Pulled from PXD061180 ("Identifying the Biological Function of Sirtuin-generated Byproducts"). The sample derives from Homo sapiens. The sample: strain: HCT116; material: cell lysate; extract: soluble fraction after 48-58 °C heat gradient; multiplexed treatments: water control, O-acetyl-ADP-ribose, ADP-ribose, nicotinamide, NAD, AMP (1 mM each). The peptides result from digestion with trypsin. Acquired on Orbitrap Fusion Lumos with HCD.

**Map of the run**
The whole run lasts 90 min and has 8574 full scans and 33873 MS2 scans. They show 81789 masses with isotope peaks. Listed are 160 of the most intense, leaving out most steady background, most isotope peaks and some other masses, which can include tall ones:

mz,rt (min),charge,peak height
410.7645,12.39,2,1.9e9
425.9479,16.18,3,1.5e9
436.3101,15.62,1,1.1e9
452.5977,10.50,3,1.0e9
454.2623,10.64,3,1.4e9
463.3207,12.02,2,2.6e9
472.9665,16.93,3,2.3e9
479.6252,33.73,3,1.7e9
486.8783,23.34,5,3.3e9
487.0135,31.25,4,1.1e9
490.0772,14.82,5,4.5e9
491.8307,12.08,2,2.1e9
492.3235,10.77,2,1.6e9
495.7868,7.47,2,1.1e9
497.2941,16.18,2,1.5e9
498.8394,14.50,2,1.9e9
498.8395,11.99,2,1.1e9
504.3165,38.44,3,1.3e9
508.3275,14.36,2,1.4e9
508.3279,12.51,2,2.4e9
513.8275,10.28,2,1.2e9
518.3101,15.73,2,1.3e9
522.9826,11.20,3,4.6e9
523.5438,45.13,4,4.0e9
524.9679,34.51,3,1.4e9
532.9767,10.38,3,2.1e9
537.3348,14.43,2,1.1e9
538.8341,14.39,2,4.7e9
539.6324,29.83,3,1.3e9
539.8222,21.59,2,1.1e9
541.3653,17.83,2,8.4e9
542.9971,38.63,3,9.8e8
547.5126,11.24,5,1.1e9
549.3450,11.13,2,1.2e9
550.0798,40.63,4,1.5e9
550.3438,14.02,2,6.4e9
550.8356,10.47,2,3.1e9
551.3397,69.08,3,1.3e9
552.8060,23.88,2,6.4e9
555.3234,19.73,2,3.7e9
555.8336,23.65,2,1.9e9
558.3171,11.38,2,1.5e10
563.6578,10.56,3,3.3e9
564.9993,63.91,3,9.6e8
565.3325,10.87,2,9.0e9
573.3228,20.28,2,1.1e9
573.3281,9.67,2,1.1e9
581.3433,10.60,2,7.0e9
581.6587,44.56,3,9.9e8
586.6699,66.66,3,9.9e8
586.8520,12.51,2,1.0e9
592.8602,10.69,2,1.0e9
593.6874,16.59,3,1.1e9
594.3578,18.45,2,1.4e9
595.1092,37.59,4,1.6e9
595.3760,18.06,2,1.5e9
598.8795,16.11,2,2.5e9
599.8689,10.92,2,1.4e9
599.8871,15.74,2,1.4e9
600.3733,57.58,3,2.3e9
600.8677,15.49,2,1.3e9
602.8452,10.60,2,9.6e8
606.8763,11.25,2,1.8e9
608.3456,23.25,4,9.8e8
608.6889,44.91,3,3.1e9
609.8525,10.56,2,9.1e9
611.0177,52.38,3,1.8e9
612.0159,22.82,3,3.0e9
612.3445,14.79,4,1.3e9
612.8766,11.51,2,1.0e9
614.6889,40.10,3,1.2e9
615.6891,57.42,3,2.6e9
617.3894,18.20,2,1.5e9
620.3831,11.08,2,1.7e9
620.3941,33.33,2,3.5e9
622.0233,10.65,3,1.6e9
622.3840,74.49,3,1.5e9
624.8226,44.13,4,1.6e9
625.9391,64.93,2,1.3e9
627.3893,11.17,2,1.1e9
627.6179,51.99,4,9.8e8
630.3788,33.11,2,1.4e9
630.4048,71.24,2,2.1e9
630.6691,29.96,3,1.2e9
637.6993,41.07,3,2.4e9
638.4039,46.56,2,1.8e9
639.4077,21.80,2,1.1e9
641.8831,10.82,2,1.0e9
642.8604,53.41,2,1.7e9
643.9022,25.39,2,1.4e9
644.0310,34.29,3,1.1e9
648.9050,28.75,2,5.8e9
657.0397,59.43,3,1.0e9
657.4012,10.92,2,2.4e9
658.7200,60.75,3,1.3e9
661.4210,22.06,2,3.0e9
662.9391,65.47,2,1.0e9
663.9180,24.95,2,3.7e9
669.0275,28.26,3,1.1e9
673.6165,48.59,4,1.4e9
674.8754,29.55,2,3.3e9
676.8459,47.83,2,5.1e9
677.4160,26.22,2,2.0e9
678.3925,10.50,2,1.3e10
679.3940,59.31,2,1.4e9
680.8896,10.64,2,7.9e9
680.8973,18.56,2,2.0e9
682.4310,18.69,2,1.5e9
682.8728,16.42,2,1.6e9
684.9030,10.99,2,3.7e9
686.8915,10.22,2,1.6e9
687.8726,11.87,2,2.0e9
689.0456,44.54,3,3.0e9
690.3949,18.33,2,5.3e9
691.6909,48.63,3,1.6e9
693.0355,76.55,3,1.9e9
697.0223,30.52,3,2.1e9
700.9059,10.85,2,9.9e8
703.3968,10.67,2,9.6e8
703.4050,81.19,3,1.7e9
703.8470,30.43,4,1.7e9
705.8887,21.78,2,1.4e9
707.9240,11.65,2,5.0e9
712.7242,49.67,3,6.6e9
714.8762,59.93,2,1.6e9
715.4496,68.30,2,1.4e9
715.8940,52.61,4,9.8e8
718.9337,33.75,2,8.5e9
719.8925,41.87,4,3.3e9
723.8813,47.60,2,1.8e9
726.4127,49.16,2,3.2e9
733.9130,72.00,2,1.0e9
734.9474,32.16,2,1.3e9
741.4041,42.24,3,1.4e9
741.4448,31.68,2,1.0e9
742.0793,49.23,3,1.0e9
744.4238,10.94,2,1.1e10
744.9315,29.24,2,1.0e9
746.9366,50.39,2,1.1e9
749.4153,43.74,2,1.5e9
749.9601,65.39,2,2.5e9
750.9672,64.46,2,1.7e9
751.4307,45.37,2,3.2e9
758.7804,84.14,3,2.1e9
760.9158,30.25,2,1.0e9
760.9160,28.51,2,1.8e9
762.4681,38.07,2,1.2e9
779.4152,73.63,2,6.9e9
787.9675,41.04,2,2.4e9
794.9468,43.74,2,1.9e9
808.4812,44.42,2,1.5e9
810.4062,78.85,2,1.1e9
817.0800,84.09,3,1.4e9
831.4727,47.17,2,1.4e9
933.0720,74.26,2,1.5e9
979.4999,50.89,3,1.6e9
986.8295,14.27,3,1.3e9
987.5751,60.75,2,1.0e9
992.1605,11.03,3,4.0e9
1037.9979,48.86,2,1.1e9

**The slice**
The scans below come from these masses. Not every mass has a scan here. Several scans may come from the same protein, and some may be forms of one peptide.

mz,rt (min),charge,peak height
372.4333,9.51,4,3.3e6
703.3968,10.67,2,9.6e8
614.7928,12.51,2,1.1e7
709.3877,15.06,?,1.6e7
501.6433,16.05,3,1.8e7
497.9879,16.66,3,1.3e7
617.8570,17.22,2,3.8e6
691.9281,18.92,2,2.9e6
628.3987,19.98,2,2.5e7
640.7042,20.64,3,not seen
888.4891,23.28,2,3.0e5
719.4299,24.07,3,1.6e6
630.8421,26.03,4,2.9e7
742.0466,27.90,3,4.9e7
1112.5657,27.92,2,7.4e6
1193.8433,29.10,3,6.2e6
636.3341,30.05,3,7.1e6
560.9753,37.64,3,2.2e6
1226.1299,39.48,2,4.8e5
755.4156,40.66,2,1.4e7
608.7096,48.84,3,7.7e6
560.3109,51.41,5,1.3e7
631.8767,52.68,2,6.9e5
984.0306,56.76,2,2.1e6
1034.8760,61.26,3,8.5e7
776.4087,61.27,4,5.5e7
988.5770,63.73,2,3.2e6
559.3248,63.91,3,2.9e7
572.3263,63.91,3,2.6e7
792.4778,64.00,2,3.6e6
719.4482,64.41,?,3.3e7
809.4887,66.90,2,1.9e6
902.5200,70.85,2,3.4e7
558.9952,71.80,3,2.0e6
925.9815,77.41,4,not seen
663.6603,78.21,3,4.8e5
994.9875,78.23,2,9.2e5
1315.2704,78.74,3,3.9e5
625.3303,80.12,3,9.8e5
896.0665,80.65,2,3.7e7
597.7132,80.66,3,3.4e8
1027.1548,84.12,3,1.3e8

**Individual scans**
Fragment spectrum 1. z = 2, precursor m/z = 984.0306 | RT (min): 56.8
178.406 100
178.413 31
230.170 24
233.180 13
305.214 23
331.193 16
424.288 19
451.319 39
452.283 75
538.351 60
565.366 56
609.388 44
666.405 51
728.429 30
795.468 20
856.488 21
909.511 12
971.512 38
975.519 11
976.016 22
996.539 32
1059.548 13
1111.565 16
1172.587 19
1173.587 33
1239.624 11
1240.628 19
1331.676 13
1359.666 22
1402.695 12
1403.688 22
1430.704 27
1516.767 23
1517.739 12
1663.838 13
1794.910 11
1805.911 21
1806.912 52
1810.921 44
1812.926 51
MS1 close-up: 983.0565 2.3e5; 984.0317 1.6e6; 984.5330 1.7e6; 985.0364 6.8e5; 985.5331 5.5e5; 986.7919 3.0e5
Peptide call: [+304.2071]-FLYQDSNWASK[+304.2071] - secure
From: Transferrin receptor protein 1 (TFRC, P02786)
Fragment ions:
intact tag 305.21
a1 424.29
y1 451.32
b1 452.28
y2 538.35
b2 565.37
y3 609.39
b3 728.43
y4 795.47
b4 856.49
y5 909.51
b5 971.51
p-NH3^2 975.52
p-NH3^2+i 976.02
y6 996.54
y7 1111.57
b7 1172.59
y8 1239.62
y9 1402.70

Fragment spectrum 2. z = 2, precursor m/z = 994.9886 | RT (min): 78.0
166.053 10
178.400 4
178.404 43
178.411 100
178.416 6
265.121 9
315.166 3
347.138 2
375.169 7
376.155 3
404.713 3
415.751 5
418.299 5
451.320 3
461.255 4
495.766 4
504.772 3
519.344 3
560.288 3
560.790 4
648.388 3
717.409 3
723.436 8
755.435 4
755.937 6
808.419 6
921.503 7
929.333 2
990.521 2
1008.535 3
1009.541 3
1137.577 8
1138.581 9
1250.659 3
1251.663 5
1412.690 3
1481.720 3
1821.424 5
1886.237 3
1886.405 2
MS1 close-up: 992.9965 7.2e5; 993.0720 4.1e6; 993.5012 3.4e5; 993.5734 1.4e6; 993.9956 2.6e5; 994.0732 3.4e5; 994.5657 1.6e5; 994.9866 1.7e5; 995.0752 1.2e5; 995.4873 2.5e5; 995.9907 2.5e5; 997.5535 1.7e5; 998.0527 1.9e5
Peptide call: [+304.2071]-ITEC[+57.0215]LSELC[+57.0215]SVQVM[+15.9949] - secure
From: Transportin-3 (TNPO3, Q9Y5L0)
Fragment ions:
y1 166.05
y2 265.12
y3-H2O 375.17
y3-NH3 376.16
b1 418.30
b2 519.34
b3 648.39
b4 808.42
b5 921.50
b6-H2O 990.52
b6 1008.54
b6+i 1009.54
b7 1137.58
b7+i 1138.58
b8 1250.66

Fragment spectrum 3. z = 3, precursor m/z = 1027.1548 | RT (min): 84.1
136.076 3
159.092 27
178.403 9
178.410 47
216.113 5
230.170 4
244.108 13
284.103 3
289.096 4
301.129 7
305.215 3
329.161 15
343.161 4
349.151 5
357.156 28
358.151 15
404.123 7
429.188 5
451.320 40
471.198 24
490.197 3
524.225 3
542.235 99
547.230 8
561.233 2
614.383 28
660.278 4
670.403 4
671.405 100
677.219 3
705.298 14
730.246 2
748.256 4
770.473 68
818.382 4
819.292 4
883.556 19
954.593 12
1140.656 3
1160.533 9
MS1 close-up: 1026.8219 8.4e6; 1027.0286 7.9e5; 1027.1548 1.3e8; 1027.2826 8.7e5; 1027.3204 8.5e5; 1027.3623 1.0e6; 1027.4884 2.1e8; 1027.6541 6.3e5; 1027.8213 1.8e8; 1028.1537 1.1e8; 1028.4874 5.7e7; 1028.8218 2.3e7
Peptide call: [+42.0106]-AGWNAYIDNLM[+15.9949]ADGTC[+57.0215]QDAAIVGYK[+304.2071] - secure
From: Profilin-1 (PFN1, P07737)
Fragment ions:
Y immonium 136.08
W immonium 159.09
int GW-CO 216.11
int GW 244.11
int C[+57.0215]Q 289.10
int WN 301.13
intact tag 305.22
a3 329.16
int IDN 343.16
int NAY 349.15
b3 357.16
int GWN 358.15
int C[+57.0215]QD 404.12
int GWNA 429.19
y1 451.32
b4 471.20
int DNLM[+15.9949] 490.20
b5-H2O 524.23
b5 542.24
y2 614.38
y3 671.41
b6 705.30
y4 770.47
b7 818.38
y5 883.56
y6 954.59
y8 1140.66
b10 1160.53

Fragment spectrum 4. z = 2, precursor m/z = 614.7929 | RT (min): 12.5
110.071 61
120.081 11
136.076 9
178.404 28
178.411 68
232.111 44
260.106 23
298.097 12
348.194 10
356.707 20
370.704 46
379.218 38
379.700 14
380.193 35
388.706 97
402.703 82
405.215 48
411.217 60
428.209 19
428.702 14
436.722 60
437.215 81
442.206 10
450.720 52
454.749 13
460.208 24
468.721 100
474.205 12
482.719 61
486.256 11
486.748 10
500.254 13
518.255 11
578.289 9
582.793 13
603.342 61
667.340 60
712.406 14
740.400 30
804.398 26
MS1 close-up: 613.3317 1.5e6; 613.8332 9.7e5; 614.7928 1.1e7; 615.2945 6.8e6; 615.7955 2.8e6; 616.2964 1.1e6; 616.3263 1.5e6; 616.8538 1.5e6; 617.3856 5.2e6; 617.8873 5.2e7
Peptide call: [+304.2071]-M[+15.9949]TNHC[+57.0215]VF - probable
From: eIF5-mimic protein 1 (BZW2, Q9Y6E2)
Fragment ions:
H immonium 110.07
F immonium 120.08
b4^2 402.70
b5-NH3^2 474.21
b5^2 482.72
p-CH4SO^2 582.79
b3-CH4SO 603.34
b3 667.34
b4-CH4SO 740.40
b4 804.40

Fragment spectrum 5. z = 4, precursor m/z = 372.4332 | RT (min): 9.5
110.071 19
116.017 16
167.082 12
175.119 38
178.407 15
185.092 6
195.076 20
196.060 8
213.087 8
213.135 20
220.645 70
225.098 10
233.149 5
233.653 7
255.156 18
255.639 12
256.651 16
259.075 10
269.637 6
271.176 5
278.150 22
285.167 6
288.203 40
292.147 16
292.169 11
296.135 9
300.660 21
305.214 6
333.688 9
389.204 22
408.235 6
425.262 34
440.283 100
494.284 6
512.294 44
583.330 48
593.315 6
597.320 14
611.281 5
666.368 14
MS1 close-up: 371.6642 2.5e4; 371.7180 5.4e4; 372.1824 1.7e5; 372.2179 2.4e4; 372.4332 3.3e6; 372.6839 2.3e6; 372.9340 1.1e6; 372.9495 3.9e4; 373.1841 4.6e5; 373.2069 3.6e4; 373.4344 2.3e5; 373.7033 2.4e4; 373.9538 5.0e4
Peptide call: [+304.2071]-C[+57.0215]YEM[+15.9949]ASHLR - secure
From: Profilin-1 (PFN1, P07737)
Fragment ions:
H immonium 110.07
y1 175.12
y3^2 213.14
y4^2 256.65
y2-NH3 271.18
y2 288.20
y5^2 292.17
int ASH 296.14
intact tag 305.21
y3-NH3 408.24
y3 425.26
y4-H2O 494.28
y4 512.29
y5 583.33
y6-CH4SO 666.37

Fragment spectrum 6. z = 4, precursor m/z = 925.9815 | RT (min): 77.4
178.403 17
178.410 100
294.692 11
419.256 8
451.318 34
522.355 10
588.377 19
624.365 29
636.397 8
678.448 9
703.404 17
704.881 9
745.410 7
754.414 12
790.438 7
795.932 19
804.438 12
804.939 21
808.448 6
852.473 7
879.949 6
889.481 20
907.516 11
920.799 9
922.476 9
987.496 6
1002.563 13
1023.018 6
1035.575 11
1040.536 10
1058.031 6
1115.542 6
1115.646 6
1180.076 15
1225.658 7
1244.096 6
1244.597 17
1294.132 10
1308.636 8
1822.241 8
Peptide call: [+304.2071]-TAFPSVQINTEEHVDAADQEVILWDHK[+304.2071] - secure
From: Golgi-resident adenosine 3',5'-bisphosphate 3'-phosphatase (BPNT2, Q9NX62)
Fragment ions:
y2^2 294.69
y1 451.32
y2 588.38
b3 624.37
y3 703.40
b5-H2O 790.44
b5 808.45
b13^2 879.95
y4 889.48
b6 907.52
y13^2 922.48
y5 1002.56
b7 1035.58
y15^2 1040.54
b17^2 1058.03
b18^2 1115.54
y6 1115.65
b20^2 1244.10
b20^2+i 1244.60

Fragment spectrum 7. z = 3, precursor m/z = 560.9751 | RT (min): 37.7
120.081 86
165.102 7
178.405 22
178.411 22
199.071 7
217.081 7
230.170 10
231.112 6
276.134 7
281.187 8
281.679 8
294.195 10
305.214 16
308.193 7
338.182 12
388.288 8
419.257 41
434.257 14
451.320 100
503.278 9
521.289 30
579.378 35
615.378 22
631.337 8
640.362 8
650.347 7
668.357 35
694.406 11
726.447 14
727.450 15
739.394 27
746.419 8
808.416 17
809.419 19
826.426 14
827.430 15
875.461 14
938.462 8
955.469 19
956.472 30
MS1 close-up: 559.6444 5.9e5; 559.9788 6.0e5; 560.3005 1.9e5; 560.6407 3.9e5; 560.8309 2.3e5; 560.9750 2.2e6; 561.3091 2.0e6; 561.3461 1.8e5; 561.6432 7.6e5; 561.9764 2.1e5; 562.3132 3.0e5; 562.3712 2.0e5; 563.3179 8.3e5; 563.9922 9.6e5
Peptide call: [+304.2071]-ESFASEFQK[+304.2071] - secure
From: E3 ubiquitin-protein ligase DTX3L (DTX3L, Q8TDB6)
Fragment ions:
F immonium 120.08
int SE-H2O 199.07
int SE 217.08
int FQ 276.13
y2-NH3^2 281.68
intact tag 305.21
b1 434.26
y1 451.32
b2-H2O 503.28
b2 521.29
y2 579.38
a3 640.36
b3-H2O 650.35
b3 668.36
y3 726.45
b4 739.39
b5-H2O 808.42
b5 826.43
b6 955.47

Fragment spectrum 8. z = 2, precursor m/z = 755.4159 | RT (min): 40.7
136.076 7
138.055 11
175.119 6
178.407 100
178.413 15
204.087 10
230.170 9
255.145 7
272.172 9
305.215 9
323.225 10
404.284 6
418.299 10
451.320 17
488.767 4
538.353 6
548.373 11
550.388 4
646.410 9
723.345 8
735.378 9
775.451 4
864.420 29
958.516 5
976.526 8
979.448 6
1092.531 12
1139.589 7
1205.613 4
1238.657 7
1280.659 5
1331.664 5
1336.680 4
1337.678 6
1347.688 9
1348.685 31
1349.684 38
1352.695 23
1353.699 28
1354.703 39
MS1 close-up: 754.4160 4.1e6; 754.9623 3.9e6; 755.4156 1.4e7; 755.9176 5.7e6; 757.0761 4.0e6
Peptide call: [+304.2071]-LLN[+0.9840]ENSYVPR - secure
From: Transferrin receptor protein 1 (TFRC, P02786)
Fragment ions:
Y immonium 136.08
y1 175.12
y2-NH3 255.15
y2 272.17
intact tag 305.22
b1 418.30
b3 646.41
y6 735.38
b4 775.45
y7 864.42
b6-H2O 958.52
b6 976.53
y8 979.45
y9 1092.53
b7 1139.59
b8 1238.66

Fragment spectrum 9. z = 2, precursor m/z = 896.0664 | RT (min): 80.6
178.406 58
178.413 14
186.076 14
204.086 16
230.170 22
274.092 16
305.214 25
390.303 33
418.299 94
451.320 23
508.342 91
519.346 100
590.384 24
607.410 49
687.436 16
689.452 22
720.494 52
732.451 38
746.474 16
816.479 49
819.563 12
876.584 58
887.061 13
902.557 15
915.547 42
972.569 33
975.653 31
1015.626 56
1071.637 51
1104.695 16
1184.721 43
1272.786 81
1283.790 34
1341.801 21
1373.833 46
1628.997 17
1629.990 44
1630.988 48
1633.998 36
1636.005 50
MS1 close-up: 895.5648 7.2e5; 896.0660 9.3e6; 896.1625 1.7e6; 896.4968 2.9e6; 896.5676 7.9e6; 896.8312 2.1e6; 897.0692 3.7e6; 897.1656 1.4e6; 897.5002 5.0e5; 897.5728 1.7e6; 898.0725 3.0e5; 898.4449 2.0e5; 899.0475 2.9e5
Peptide call: [+304.2071]-ITPAEVGVLVGK[+304.2071] - secure
From: Profilin-1 (PFN1, P07737)
Fragment ions:
intact tag 305.21
a1 390.30
b1 418.30
y1 451.32
y2 508.34
b2 519.35
y3-NH3 590.38
y3 607.41
b4 687.44
y4 720.49
b5 816.48
y5 819.56
y6 876.58
p-H2O^2 887.06
b6 915.55
b7 972.57
y7 975.65
b8 1071.64
y8 1104.70
b9 1184.72
y10 1272.79
b10 1283.79
y11 1373.83

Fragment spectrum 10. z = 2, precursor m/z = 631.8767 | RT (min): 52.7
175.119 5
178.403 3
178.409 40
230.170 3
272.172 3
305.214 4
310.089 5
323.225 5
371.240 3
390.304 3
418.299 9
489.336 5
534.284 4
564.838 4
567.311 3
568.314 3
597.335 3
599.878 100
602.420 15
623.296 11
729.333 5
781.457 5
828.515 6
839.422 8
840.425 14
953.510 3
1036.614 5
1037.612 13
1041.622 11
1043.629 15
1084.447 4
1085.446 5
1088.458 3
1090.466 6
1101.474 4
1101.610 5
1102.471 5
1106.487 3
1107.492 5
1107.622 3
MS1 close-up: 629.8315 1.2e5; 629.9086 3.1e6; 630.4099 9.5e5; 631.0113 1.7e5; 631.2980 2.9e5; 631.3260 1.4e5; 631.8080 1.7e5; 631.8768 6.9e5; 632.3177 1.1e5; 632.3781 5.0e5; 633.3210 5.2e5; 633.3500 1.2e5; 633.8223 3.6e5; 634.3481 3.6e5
Peptide call: [+304.2071]-LAIPELM[+15.9949]R - favoured
From: Glycogen phosphorylase, liver form (PYGL, P06737) (or a close relative), if the peptide is right
Fragment ions:
y1 175.12
intact tag 305.21
y3-CH4SO 371.24
a1 390.30
b1 418.30
b2 489.34
y5-CH4SO 597.34
p-CH4SO^2 599.88
b3 602.42
y7-CH4SO 781.46
b5 828.52

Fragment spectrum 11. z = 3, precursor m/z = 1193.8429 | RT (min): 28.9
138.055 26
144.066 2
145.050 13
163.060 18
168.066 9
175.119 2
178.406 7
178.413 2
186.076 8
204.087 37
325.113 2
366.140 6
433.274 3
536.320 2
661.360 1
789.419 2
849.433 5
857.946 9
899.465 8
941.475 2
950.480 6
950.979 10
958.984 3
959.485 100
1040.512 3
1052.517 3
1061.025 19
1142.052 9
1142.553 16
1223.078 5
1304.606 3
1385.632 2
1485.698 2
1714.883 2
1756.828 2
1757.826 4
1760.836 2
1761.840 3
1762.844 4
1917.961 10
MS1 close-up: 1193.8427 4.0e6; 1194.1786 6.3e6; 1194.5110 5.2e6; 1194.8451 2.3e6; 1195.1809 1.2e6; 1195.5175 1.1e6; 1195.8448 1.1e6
Peptide call: [+304.2071]-QNNGAFN[+1864.6342]ETLFR - probable
From: Transferrin receptor protein 1 (TFRC, P02786)
Fragment ions:
HexNAc fragment 138.06
HexNAc fragment 144.07
HexNAc-2H2O 168.07
y1 175.12
HexNAc-H2O 186.08
HexNAc 204.09
HexHexNAc 366.14
b1 433.27
y4 536.32
b3 661.36
b5 789.42
Y0^2 857.95
Y1^2 959.49
Y2^2 1061.03
Y3^2 1142.05
Y3^2+i 1142.55
Y4^2 1223.08
Y0 1714.88
Y1 1917.96

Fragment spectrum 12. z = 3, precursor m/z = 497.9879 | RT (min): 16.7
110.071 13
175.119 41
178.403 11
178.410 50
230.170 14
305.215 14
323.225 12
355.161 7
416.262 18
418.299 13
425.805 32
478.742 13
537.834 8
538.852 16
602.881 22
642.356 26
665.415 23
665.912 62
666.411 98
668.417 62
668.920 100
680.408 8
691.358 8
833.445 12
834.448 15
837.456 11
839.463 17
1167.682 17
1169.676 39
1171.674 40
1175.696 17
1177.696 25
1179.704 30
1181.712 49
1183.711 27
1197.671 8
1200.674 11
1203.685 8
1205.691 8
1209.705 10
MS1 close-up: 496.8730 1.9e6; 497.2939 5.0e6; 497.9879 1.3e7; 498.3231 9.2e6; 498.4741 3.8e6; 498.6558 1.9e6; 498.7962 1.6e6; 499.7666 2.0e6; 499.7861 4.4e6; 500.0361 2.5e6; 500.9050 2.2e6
Peptide call: [+304.2071]-LK[+304.2071]PEQIR - secure
From: Protein Wiz (WIZ, O95785)
Fragment ions:
y1 175.12
intact tag 305.22
y3 416.26
b1 418.30
b2^2 425.81
y6^2 537.83
b4^2 538.85
b5^2 602.88
y5 642.36

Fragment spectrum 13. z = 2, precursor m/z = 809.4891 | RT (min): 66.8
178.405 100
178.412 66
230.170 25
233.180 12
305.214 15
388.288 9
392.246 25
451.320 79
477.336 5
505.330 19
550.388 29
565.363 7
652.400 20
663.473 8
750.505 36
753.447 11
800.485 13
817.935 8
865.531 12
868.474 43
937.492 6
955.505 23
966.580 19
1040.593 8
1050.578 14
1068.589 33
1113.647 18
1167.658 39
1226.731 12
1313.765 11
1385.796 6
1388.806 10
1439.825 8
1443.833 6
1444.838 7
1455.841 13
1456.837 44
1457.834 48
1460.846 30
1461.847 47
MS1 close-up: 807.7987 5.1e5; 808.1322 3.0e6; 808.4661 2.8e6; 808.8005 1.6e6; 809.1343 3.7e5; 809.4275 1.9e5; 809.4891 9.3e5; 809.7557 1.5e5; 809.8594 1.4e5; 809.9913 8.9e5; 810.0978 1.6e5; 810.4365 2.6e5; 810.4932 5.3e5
Peptide call: [+304.2071]-SLFTDSLVK[+304.2071] - secure
From: eIF5-mimic protein 1 (BZW2, Q9Y6E2)
Fragment ions:
intact tag 305.21
b1 392.25
y1 451.32
a2 477.34
b2 505.33
y2 550.39
b3 652.40
y3 663.47
y4 750.51
b4 753.45
p-H2O^2 800.49
y5 865.53
b5 868.47
b6-H2O 937.49
b6 955.51
y6 966.58
a7 1040.59
b7-H2O 1050.58
b7 1068.59
y7 1113.65
b8 1167.66
y8 1226.73

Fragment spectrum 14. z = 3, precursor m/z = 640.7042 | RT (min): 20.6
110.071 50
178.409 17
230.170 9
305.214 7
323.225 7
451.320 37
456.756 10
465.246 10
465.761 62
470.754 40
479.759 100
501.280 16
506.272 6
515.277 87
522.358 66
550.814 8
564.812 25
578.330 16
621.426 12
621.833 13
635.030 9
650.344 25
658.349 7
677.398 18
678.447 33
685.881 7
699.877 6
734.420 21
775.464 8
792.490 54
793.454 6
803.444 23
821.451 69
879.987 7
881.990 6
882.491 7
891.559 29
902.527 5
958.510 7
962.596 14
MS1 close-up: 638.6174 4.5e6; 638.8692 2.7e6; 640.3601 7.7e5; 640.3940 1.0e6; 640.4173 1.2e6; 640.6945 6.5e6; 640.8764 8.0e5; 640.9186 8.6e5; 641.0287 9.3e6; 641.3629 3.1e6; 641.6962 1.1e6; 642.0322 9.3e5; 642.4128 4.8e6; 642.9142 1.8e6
Peptide call: [+304.2071]-C[+57.0215]IVGSHAVNGVAK[+304.2071] - secure
From: Glycogen phosphorylase, liver form (PYGL, P06737)
Fragment ions:
H immonium 110.07
intact tag 305.21
y1 451.32
b1 465.25
b6-H2O^2 470.75
b6^2 479.76
b7-H2O^2 506.27
b7^2 515.28
y2 522.36
b8^2 564.81
b2 578.33
y3 621.43
b9^2 621.83
p-NH3^3 635.03
b10^2 650.34
b3 677.40
y4 678.45
b11^2 699.88
b4 734.42
y5-NH3 775.46
y5 792.49
a5 793.45
b5-H2O 803.44
b5 821.45
y6 891.56
b6 958.51
y7 962.60

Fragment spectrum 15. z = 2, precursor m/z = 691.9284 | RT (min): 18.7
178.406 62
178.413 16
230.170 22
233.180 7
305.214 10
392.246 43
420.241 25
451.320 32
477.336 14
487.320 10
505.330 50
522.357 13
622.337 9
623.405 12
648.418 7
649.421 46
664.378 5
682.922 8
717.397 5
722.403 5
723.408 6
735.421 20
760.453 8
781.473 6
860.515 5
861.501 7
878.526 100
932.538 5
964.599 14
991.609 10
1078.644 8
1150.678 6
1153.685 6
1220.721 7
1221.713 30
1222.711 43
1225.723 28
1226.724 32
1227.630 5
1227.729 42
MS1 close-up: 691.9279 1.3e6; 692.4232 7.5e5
Peptide call: [+304.2071]-SLPGTTAK[+304.2071] - secure
From: Protein Niban 2 (NIBAN2, Q96TA1)
Fragment ions:
intact tag 305.21
b1 392.25
y1 451.32
a2 477.34
b2-H2O 487.32
b2 505.33
y2 522.36
y3 623.41
p-H2O^2 682.92
b5 760.45
y5 781.47
y6-H2O 860.52
b6 861.50
y6 878.53
b7 932.54
y7 991.61

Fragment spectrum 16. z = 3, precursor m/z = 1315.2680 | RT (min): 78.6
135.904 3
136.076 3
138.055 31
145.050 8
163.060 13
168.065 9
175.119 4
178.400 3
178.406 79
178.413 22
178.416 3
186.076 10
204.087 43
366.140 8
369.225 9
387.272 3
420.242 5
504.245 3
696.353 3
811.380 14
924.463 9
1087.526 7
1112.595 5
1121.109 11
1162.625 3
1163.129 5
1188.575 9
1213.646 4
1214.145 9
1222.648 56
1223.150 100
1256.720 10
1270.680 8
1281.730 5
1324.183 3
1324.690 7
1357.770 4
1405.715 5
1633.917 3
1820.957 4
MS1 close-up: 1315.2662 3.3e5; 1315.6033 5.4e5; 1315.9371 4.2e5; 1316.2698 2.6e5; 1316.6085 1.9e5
Peptide call: [+304.2071]-DFEDLYTPVN[+1702.5813]GSIVIVR - probable
From: Transferrin receptor protein 1 (TFRC, P02786)
Fragment ions:
Y immonium 136.08
HexNAc fragment 138.06
HexNAc-2H2O 168.07
y1 175.12
HexNAc-H2O 186.08
HexNAc 204.09
HexHexNAc 366.14
y3 387.27
b1 420.24
b3 696.35
b4 811.38
b5 924.46
b6 1087.53
Y0^2 1121.11
b7 1188.58
Y1^2 1222.65
Y1^2+i 1223.15
Y2^2 1324.18
Y2^2+i 1324.69

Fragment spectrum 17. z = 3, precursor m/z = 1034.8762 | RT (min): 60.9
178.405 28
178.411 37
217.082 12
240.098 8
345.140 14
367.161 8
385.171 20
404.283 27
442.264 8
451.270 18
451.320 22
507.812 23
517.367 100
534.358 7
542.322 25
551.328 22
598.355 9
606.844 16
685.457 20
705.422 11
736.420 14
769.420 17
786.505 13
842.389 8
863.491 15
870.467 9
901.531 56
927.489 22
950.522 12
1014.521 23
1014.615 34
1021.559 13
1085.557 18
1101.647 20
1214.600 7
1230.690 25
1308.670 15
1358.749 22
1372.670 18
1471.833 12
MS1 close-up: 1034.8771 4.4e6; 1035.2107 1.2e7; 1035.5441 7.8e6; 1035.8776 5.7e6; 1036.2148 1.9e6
Peptide call: [+304.2071]-VIPATDLSEQISTAGTEASGTGNM[+15.9949]K[+304.2071] - secure
From: Glycogen phosphorylase, liver form (PYGL, P06737)
Fragment ions:
int TD 217.08
int SEQ 345.14
int PATD 385.17
b1 404.28
y1 451.32
b2 517.37
y2-CH4SO 534.36
y2 598.36
b4 685.46
y4-CH4SO 705.42
y4 769.42
b5 786.51
y6-CH4SO 863.49
y5 870.47
b6 901.53
y6 927.49
y7-CH4SO 950.52
y7 1014.52
b7 1014.62
y8-CH4SO 1021.56
y8 1085.56
b8 1101.65
y9 1214.60
b9 1230.69
y11-CH4SO 1308.67
b10 1358.75
y11 1372.67
b11 1471.83

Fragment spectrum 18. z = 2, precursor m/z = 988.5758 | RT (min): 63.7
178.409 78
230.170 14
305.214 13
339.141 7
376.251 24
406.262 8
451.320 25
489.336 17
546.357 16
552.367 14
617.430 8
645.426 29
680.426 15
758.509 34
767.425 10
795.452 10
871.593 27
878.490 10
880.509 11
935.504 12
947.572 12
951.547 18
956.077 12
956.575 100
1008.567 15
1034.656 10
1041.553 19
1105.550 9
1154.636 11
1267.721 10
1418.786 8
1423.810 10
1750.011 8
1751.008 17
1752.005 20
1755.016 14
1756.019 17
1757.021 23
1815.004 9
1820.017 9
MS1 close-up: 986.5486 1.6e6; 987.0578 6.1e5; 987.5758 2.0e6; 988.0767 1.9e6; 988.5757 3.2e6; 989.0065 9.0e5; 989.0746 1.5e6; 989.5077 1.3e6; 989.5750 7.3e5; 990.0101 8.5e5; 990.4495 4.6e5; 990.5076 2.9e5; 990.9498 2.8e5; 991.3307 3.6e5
Peptide call: [+304.2071]-AIGVLIYM[+15.9949]DQTK[+304.2071] - secure
From: Transferrin receptor protein 1 (TFRC, P02786)
Fragment ions:
intact tag 305.21
b1 376.25
y1 451.32
b2 489.34
b3 546.36
y2 552.37
a4 617.43
b4 645.43
y3 680.43
b5 758.51
y4 795.45
b6 871.59
y5-CH4SO 878.49
p-CH4SO^2 956.58
b7 1034.66
y6-CH4SO 1041.55
y6 1105.55
y7-CH4SO 1154.64
y8-CH4SO 1267.72
y10-CH4SO 1423.81

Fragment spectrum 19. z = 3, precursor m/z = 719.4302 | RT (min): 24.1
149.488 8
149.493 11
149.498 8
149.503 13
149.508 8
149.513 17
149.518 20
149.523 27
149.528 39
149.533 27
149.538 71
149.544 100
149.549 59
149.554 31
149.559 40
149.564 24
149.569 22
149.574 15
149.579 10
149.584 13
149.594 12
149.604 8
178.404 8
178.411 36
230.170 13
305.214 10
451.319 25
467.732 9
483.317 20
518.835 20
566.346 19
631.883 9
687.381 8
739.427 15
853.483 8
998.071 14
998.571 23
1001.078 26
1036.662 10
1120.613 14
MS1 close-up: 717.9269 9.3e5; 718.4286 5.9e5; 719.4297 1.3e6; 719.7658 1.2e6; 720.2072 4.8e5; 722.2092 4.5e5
Peptide call: [+304.2071]-K[+304.2071]VEAPETNIDK[+304.2071] - secure
From: Zinc finger CCCH domain-containing protein 11A (ZC3H11A, O75152)
Fragment ions:
intact tag 305.21
y1 451.32
b3^2 483.32
b4^2 518.84
y2 566.35
b6^2 631.88
b8^2 739.43
b10^2 853.48
b4 1036.66
y7 1120.61

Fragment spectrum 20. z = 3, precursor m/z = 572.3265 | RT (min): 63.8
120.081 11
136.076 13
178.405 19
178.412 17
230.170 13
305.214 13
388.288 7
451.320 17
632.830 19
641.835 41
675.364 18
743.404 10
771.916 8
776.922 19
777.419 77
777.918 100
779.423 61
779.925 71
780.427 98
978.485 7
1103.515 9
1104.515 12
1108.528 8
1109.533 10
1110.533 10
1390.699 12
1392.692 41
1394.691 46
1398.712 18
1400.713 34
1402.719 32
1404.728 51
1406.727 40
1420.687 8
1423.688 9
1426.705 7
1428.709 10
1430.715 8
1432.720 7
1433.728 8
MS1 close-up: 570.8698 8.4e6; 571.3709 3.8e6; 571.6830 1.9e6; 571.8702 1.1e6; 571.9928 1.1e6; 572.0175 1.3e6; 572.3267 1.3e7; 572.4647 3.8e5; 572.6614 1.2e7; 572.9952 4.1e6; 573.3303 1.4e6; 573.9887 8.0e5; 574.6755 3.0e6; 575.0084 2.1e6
Peptide call: [+304.2071]-AGGRLPSGSEPRAR - outside chance; else [+304.2071]-AFTYINLDK[+304.2071] with a sodium ion in place of a proton (+21.982 Da) (unlocalised) - outside chance
More than one peptide fits the precursor and some of the fragments.
Fragment ions (best match):
intact tag 305.21

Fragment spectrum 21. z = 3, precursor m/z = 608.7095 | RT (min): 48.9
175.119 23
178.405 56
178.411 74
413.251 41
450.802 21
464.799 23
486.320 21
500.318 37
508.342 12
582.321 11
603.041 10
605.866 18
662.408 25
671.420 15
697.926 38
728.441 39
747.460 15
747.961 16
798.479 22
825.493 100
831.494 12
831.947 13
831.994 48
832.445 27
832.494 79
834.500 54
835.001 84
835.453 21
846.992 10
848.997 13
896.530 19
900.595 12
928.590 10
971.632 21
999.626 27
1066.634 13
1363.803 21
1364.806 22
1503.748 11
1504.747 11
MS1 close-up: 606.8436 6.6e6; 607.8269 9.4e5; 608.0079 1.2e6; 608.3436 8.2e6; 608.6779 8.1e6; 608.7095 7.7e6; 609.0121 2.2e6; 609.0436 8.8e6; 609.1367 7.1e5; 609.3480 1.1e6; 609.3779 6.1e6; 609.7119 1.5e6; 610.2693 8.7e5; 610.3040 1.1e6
Peptide call: [+304.2071]-RPSLGLAPGGLAVVGR - secure
From: Protein Wiz (WIZ, O95785)
Fragment ions:
y1 175.12
y9^2 413.25
b6^2 464.80
b7^2 500.32
b10^2 605.87
b11^2 662.41
y7 671.42
b12^2 697.93
y8 728.44
b13^2 747.46
b13^2+i 747.96
b5-NH3 798.48
y9 825.49
y10 896.53
a6 900.60
b6 928.59
a7 971.63
b7 999.63
y12 1066.63
y15 1363.80
y15+i 1364.81

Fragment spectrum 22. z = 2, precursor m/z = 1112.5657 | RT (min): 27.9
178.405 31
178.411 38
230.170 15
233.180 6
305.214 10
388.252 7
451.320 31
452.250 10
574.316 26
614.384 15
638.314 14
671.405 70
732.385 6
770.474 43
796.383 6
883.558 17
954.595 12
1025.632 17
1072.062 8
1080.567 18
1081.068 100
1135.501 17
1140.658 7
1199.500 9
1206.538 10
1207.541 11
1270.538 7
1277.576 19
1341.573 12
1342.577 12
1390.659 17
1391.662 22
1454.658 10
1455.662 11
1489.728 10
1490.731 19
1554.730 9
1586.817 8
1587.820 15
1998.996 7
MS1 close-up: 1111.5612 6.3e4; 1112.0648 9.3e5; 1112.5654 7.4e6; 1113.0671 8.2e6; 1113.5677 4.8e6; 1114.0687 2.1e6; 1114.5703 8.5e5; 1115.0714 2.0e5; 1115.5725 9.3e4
Against scan 3, the neutral mass is about 855.33 Da lighter. Shared peaks include that scan's y1, y2, y3, y4, y5, y6 and y8.
Peptide call: [+304.2071]-M[+15.9949]ADGTC[+57.0215]QDAAIVGYK[+304.2071] - secure
From: Profilin-1 (PFN1, P07737)
Fragment ions:
intact tag 305.21
y1 451.32
b1 452.25
b3-CH4SO 574.32
y2 614.38
b3 638.31
y3 671.41
b5-CH4SO 732.39
y4 770.47
b5 796.38
y5 883.56
y6 954.60
y7 1025.63
p-CH4SO^2 1080.57
b8-CH4SO 1135.50
y8 1140.66
b8 1199.50
b9-CH4SO 1206.54
b9-CH4SO+i 1207.54
b9 1270.54
b10-CH4SO 1277.58
b10 1341.57
b10+i 1342.58
b11-CH4SO 1390.66
b11-CH4SO+i 1391.66
b11 1454.66
b11+i 1455.66
b12-CH4SO 1489.73
y12 1586.82
y12+i 1587.82

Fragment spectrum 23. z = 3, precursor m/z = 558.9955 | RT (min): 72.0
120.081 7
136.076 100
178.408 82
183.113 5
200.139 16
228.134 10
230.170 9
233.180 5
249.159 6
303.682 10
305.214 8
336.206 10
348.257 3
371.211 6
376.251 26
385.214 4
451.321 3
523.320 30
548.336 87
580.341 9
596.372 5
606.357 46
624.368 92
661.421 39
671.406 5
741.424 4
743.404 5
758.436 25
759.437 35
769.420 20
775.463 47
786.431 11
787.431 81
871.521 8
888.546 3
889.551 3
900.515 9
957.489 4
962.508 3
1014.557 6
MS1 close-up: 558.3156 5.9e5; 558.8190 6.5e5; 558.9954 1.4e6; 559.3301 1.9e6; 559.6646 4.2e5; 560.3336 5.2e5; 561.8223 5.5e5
Peptide call: [+304.2071]-AFTYINLD[-18.0106]K[+304.2071] - probable
From: Transferrin receptor protein 1 (TFRC, P02786)
Fragment ions:
F immonium 120.08
Y immonium 136.08
int IN-CO 200.14
int IN 228.13
intact tag 305.21
a1 348.26
b1 376.25
y1 451.32
b2 523.32
y2 548.34
a3 596.37
b3-H2O 606.36
b3 624.37
y3 661.42
y4-NH3 758.44
a4 759.44
b4-H2O 769.42
y4 775.46
b4 787.43
y5-NH3 871.52
y5 888.55
y5+i 889.55
b5 900.52
b6 1014.56

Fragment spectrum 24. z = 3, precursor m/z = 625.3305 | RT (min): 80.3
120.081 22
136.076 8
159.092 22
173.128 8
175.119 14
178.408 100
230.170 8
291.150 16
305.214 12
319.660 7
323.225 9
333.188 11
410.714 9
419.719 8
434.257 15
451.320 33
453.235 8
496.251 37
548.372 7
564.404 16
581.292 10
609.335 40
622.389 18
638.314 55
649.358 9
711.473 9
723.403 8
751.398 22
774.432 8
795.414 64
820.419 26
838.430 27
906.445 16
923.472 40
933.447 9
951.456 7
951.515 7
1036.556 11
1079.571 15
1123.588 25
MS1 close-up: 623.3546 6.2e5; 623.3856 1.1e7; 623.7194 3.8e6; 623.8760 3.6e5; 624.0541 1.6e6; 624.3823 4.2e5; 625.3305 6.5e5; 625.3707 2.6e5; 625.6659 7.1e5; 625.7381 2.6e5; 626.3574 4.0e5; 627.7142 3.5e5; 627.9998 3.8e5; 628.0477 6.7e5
Peptide call: [+304.2071]-EM[+15.9949]GLSLQWLYSAR - secure
From: Transferrin receptor protein 1 (TFRC, P02786)
Fragment ions:
Y immonium 136.08
W immonium 159.09
y1 175.12
intact tag 305.21
y3 333.19
b1 434.26
y7-H2O^2 453.24
y4 496.25
b2 581.29
y5 609.34
b3 638.31
a4 723.40
b4 751.40
b5-CH4SO 774.43
y6 795.41
b5-H2O 820.42
b5 838.43
y7-NH3 906.45
y7 923.47
b6 951.52
y8 1036.56
b7 1079.57
y9 1123.59

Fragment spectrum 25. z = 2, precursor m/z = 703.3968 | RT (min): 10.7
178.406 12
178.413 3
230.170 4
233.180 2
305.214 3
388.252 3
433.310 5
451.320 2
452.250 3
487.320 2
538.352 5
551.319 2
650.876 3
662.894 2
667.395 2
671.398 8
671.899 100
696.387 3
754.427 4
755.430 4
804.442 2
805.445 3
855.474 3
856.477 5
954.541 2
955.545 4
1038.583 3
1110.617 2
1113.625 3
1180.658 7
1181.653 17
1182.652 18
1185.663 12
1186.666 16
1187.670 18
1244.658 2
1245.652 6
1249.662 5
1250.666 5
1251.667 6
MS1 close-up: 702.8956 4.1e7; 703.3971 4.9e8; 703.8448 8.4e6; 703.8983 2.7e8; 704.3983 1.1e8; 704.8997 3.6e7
Peptide call: [+304.2071]-M[+15.9949]VTSESK[+304.2071] - probable
From: Transferrin receptor protein 1 (TFRC, P02786)
Fragment ions:
intact tag 305.21
y1-H2O 433.31
y1 451.32
b1 452.25
b2-CH4SO 487.32
y2 538.35
b2 551.32
y3 667.40
p-CH4SO^2 671.40
y4 754.43
b5-CH4SO 804.44
y5 855.47
y6 954.54

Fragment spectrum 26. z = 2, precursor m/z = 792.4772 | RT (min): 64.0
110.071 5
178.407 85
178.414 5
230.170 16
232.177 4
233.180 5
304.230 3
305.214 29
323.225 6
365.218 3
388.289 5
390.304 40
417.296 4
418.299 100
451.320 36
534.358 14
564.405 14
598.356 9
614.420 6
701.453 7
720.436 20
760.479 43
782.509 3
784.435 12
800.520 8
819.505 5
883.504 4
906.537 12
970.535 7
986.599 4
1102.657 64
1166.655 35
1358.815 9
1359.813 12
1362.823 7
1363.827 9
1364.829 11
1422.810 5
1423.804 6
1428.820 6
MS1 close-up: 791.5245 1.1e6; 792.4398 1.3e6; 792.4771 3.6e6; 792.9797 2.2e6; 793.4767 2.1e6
Peptide call: [+304.2071]-IPVSVWM[+15.9949]K[+304.2071] - secure
From: PAS domain-containing serine/threonine-protein kinase (PASK, Q96RG2)
Fragment ions:
intact tag 305.21
a1 390.30
b1 418.30
y1 451.32
y2-CH4SO 534.36
y2 598.36
b3 614.42
b4 701.45
y3-CH4SO 720.44
p-CH4SO^2 760.48
b5-H2O 782.51
y3 784.44
b5 800.52
y4-CH4SO 819.51
y4 883.50
y5-CH4SO 906.54
y5 970.54
b6 986.60
y7-CH4SO 1102.66
y7 1166.66

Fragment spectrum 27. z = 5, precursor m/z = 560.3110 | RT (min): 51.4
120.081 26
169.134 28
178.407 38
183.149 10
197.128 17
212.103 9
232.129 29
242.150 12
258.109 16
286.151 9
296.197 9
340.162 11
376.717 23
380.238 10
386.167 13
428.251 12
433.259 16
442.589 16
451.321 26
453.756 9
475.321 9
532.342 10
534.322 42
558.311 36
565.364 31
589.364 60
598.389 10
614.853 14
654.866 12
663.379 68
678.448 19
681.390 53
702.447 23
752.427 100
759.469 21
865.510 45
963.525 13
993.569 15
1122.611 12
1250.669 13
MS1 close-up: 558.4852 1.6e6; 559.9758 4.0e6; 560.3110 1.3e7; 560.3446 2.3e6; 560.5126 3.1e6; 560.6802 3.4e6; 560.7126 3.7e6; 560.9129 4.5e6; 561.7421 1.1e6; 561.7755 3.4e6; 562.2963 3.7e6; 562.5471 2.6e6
Peptide call: [+304.2071]-GLGGIGM[+15.9949]GLGPGGQPIDANHLNK[+304.2071] - secure
From: Heterogeneous nuclear ribonucleoprotein M (HNRNPM, P52272)
Fragment ions:
int GPG 212.10
int PGGQ 340.16
y9^3 442.59
y1 451.32
b2 475.32
b3 532.34
y7^2 558.31
y2 565.36
b4 589.36
y8^2 614.85
y9-NH3^2 654.87
y9^2 663.38
y3 678.45
b5 702.45
b6 759.47
b8 963.53

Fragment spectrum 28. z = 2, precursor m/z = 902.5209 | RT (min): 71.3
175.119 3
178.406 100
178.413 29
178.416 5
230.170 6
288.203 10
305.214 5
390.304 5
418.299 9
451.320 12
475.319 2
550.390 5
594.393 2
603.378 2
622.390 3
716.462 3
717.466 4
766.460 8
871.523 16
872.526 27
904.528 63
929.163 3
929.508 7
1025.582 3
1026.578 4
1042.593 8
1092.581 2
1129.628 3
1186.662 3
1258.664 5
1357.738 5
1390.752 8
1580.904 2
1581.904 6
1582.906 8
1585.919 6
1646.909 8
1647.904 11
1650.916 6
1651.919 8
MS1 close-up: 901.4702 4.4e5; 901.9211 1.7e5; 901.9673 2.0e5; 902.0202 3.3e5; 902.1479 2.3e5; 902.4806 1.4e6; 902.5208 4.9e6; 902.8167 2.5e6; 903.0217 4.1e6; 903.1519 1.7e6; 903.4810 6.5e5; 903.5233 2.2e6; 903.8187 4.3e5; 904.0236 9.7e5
Peptide call: not identified

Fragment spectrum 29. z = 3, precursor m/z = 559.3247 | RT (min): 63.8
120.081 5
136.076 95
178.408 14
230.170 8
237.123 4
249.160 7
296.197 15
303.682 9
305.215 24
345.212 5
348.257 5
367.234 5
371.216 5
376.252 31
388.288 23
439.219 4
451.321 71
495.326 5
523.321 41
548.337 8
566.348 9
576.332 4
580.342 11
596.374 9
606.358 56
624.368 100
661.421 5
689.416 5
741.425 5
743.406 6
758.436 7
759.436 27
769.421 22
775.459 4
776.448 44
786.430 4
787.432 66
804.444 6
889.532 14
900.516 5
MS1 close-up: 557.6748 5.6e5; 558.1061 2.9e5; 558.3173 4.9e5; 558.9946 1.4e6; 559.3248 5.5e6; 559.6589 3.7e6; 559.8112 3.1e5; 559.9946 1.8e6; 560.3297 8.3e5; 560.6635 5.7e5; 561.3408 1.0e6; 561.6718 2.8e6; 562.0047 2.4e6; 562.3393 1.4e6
Relative to scan 23, this peptide measures about 0.99 Da heavier. Shared peaks include that scan's b1, b2, b3, b4, b5 and y1. Moved by the same mass: that scan's y4 to 776.45, y5 to 889.53.
Peptide call: [+304.2071]-AFTYIN[-17.0265]LDK[+304.2071] - favoured
From: Transferrin receptor protein 1 (TFRC, P02786), if the peptide is right
Fragment ions:
F immonium 120.08
Y immonium 136.08
intact tag 305.22
a1 348.26
b1 376.25
int IN[-17.0265]LD 439.22
y1 451.32
a2 495.33
b2 523.32
y2-H2O 548.34
y2 566.35
a3 596.37
b3-H2O 606.36
b3 624.37
y3-H2O 661.42
y4-H2O 758.44
a4 759.44
b4-H2O 769.42
y4 776.45
b4 787.43
y5 889.53
b5 900.52

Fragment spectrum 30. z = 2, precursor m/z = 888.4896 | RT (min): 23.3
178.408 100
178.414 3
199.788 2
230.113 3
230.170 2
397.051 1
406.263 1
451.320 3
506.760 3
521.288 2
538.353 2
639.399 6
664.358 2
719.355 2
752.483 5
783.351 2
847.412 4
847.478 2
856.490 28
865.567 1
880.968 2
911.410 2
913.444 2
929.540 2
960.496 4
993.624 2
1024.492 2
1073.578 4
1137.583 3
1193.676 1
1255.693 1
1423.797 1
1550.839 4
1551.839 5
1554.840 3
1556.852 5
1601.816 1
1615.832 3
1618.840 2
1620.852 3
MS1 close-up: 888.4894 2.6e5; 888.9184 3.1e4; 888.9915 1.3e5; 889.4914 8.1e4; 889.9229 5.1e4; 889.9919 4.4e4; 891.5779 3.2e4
Peptide call: [+304.2071]-TDM[+15.9949]DQIITSK[+304.2071] - secure
From: Protein Niban 2 (NIBAN2, Q96TA1)
Fragment ions:
b1 406.26
y1 451.32
b2 521.29
y2 538.35
y3 639.40
b4-CH4SO 719.36
y4 752.48
b4 783.35
b5-CH4SO 847.41
p-CH4SO^2 856.49
y5 865.57
b5 911.41
b6-CH4SO 960.50
y6 993.62
b6 1024.49
b7-CH4SO 1073.58
b7 1137.58
y8 1255.69

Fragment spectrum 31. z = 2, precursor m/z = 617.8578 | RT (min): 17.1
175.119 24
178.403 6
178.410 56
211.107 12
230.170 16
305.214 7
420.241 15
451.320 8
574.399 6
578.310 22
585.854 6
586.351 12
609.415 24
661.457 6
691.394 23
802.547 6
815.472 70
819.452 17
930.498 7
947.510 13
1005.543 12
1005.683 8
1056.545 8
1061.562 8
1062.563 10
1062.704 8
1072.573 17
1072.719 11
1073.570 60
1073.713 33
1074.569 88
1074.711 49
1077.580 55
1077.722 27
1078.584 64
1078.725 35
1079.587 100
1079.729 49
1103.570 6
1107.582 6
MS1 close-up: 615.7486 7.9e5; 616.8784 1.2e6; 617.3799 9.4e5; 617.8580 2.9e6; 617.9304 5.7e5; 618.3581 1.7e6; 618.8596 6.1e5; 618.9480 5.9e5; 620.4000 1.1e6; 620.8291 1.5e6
Peptide call: [+304.2071]-DSALQQLR - secure
From: Centrosomal protein of 85 kDa (CEP85, Q6P2H3)
Fragment ions:
y1 175.12
intact tag 305.21
b1 420.24
b3 578.31
b4 691.39
y7 815.47
b5 819.45
b6 947.51

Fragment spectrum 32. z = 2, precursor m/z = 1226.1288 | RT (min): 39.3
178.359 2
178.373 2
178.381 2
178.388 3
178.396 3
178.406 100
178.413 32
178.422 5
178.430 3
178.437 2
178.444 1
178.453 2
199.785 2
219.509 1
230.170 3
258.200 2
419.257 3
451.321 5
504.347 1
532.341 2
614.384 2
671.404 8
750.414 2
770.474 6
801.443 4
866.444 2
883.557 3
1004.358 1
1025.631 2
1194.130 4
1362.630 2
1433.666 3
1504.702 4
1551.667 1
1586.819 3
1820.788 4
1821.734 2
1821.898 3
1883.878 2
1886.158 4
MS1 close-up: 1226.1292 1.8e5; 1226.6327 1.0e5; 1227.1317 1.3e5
Against scan 22, the neutral mass is about 227.13 Da heavier. The peaks in common include that scan's y1, y2, y3, y4, y5, y7 and y12.
Peptide call: [+304.2071]-NLM[+15.9949]ADGTC[+57.0215]QDAAIVGYK[+304.2071] - secure
From: Profilin-1 (PFN1, P07737)
Fragment ions:
b1 419.26
y1 451.32
a2 504.35
b2 532.34
y2 614.38
y3 671.40
b4 750.41
y4 770.47
b5-CH4SO 801.44
y5 883.56
y7 1025.63
p-CH4SO^2 1194.13
b10-CH4SO 1362.63
b11-CH4SO 1433.67
b12-CH4SO 1504.70
b12-NH3 1551.67
y12 1586.82

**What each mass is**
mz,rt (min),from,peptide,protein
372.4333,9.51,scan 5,[+304.2071]-C[+57.0215]YEM[+15.9949]ASHLR,PFN1
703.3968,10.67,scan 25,[+304.2071]-M[+15.9949]VTSESK[+304.2071],TFRC
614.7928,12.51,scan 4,[+304.2071]-M[+15.9949]TNHC[+57.0215]VF,BZW2
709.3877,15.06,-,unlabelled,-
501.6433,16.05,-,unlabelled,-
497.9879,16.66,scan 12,[+304.2071]-LK[+304.2071]PEQIR,WIZ
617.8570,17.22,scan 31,[+304.2071]-DSALQQLR,CEP85
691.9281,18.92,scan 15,[+304.2071]-SLPGTTAK[+304.2071],NIBAN2
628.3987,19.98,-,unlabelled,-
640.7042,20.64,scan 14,[+304.2071]-C[+57.0215]IVGSHAVNGVAK[+304.2071],PYGL
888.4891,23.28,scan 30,[+304.2071]-TDM[+15.9949]DQIITSK[+304.2071],NIBAN2
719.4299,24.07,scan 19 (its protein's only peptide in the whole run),[+304.2071]-K[+304.2071]VEAPETNIDK[+304.2071],ZC3H11A (rests on one peptide)
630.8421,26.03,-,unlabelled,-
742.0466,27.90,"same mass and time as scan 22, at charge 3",[+304.2071]-M[+15.9949]ADGTC[+57.0215]QDAAIVGYK[+304.2071],PFN1
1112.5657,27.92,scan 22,[+304.2071]-M[+15.9949]ADGTC[+57.0215]QDAAIVGYK[+304.2071],PFN1
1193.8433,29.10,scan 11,[+304.2071]-QNNGAFN[+1864.6342]ETLFR,TFRC
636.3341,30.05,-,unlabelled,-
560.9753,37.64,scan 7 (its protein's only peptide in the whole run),[+304.2071]-ESFASEFQK[+304.2071],DTX3L (rests on one peptide)
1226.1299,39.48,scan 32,[+304.2071]-NLM[+15.9949]ADGTC[+57.0215]QDAAIVGYK[+304.2071],PFN1
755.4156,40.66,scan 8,[+304.2071]-LLN[+0.9840]ENSYVPR,TFRC
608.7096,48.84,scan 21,[+304.2071]-RPSLGLAPGGLAVVGR,WIZ
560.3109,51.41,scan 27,[+304.2071]-GLGGIGM[+15.9949]GLGPGGQPIDANHLNK[+304.2071],HNRNPM
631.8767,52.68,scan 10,[+304.2071]-LAIPELM[+15.9949]R (uncertain),"PYGL (or a close relative), if the peptide is right"
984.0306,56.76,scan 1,[+304.2071]-FLYQDSNWASK[+304.2071],TFRC
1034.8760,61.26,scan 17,[+304.2071]-VIPATDLSEQISTAGTEASGTGNM[+15.9949]K[+304.2071],PYGL
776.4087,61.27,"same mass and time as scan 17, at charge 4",[+304.2071]-VIPATDLSEQISTAGTEASGTGNM[+15.9949]K[+304.2071],PYGL
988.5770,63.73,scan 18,[+304.2071]-AIGVLIYM[+15.9949]DQTK[+304.2071],TFRC
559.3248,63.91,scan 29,[+304.2071]-AFTYIN[-17.0265]LDK[+304.2071] (uncertain),"TFRC, if the peptide is right"
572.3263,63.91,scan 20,[+304.2071]-AGGRLPSGSEPRAR (only a guess),-
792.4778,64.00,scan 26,[+304.2071]-IPVSVWM[+15.9949]K[+304.2071],PASK
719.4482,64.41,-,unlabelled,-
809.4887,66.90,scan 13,[+304.2071]-SLFTDSLVK[+304.2071],BZW2
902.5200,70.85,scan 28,unlabelled,-
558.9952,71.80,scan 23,[+304.2071]-AFTYINLD[-18.0106]K[+304.2071],TFRC
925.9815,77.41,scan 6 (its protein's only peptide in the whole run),[+304.2071]-TAFPSVQINTEEHVDAADQEVILWDHK[+304.2071],BPNT2 (rests on one peptide)
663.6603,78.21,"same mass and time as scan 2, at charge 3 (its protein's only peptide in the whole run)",[+304.2071]-ITEC[+57.0215]LSELC[+57.0215]SVQVM[+15.9949],TNPO3 (rests on one peptide)
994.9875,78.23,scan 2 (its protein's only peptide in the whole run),[+304.2071]-ITEC[+57.0215]LSELC[+57.0215]SVQVM[+15.9949],TNPO3 (rests on one peptide)
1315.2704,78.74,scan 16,[+304.2071]-DFEDLYTPVN[+1702.5813]GSIVIVR,TFRC
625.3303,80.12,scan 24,[+304.2071]-EM[+15.9949]GLSLQWLYSAR,TFRC
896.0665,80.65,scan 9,[+304.2071]-ITPAEVGVLVGK[+304.2071],PFN1
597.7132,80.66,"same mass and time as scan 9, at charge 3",[+304.2071]-ITPAEVGVLVGK[+304.2071],PFN1
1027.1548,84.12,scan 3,[+42.0106]-AGWNAYIDNLM[+15.9949]ADGTC[+57.0215]QDAAIVGYK[+304.2071],PFN1

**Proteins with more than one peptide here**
- Scans 1, 8, 11, 16, 18, 23, 24 and 25: 8 peptides of Transferrin receptor protein 1 (TFRC, P02786). These scans cover residues 146-155, 242-258, 276-287, 365-371, 478-486, 521-531, 634-646 and 721-732 of its 760 residues. Scan 29 may belong here too.
- Scans 3, 5, 9, 22 and 32: 5 peptides of Profilin-1 (PFN1, P07737). These scans cover residues 2-26, 43-54 and 128-136 of its 140 residues.
- Scans 4 and 13: 2 peptides of eIF5-mimic protein 1 (BZW2, Q9Y6E2). These scans cover residues 93-99 and 171-179 of its 419 residues.
- Scans 12 and 21: 2 peptides of Protein Wiz (WIZ, O95785). These scans cover residues 1176-1182 and 1478-1493 of its 1651 residues.
- Scans 14 and 17: 2 peptides of Glycogen phosphorylase, liver form (PYGL, P06737). These scans cover residues 446-458 and 657-681 of its 847 residues. Scan 10 may belong here too.
- Scans 15 and 30: 2 peptides of Protein Niban 2 (NIBAN2, Q96TA1). These scans cover residues 138-145 and 307-316 of its 746 residues.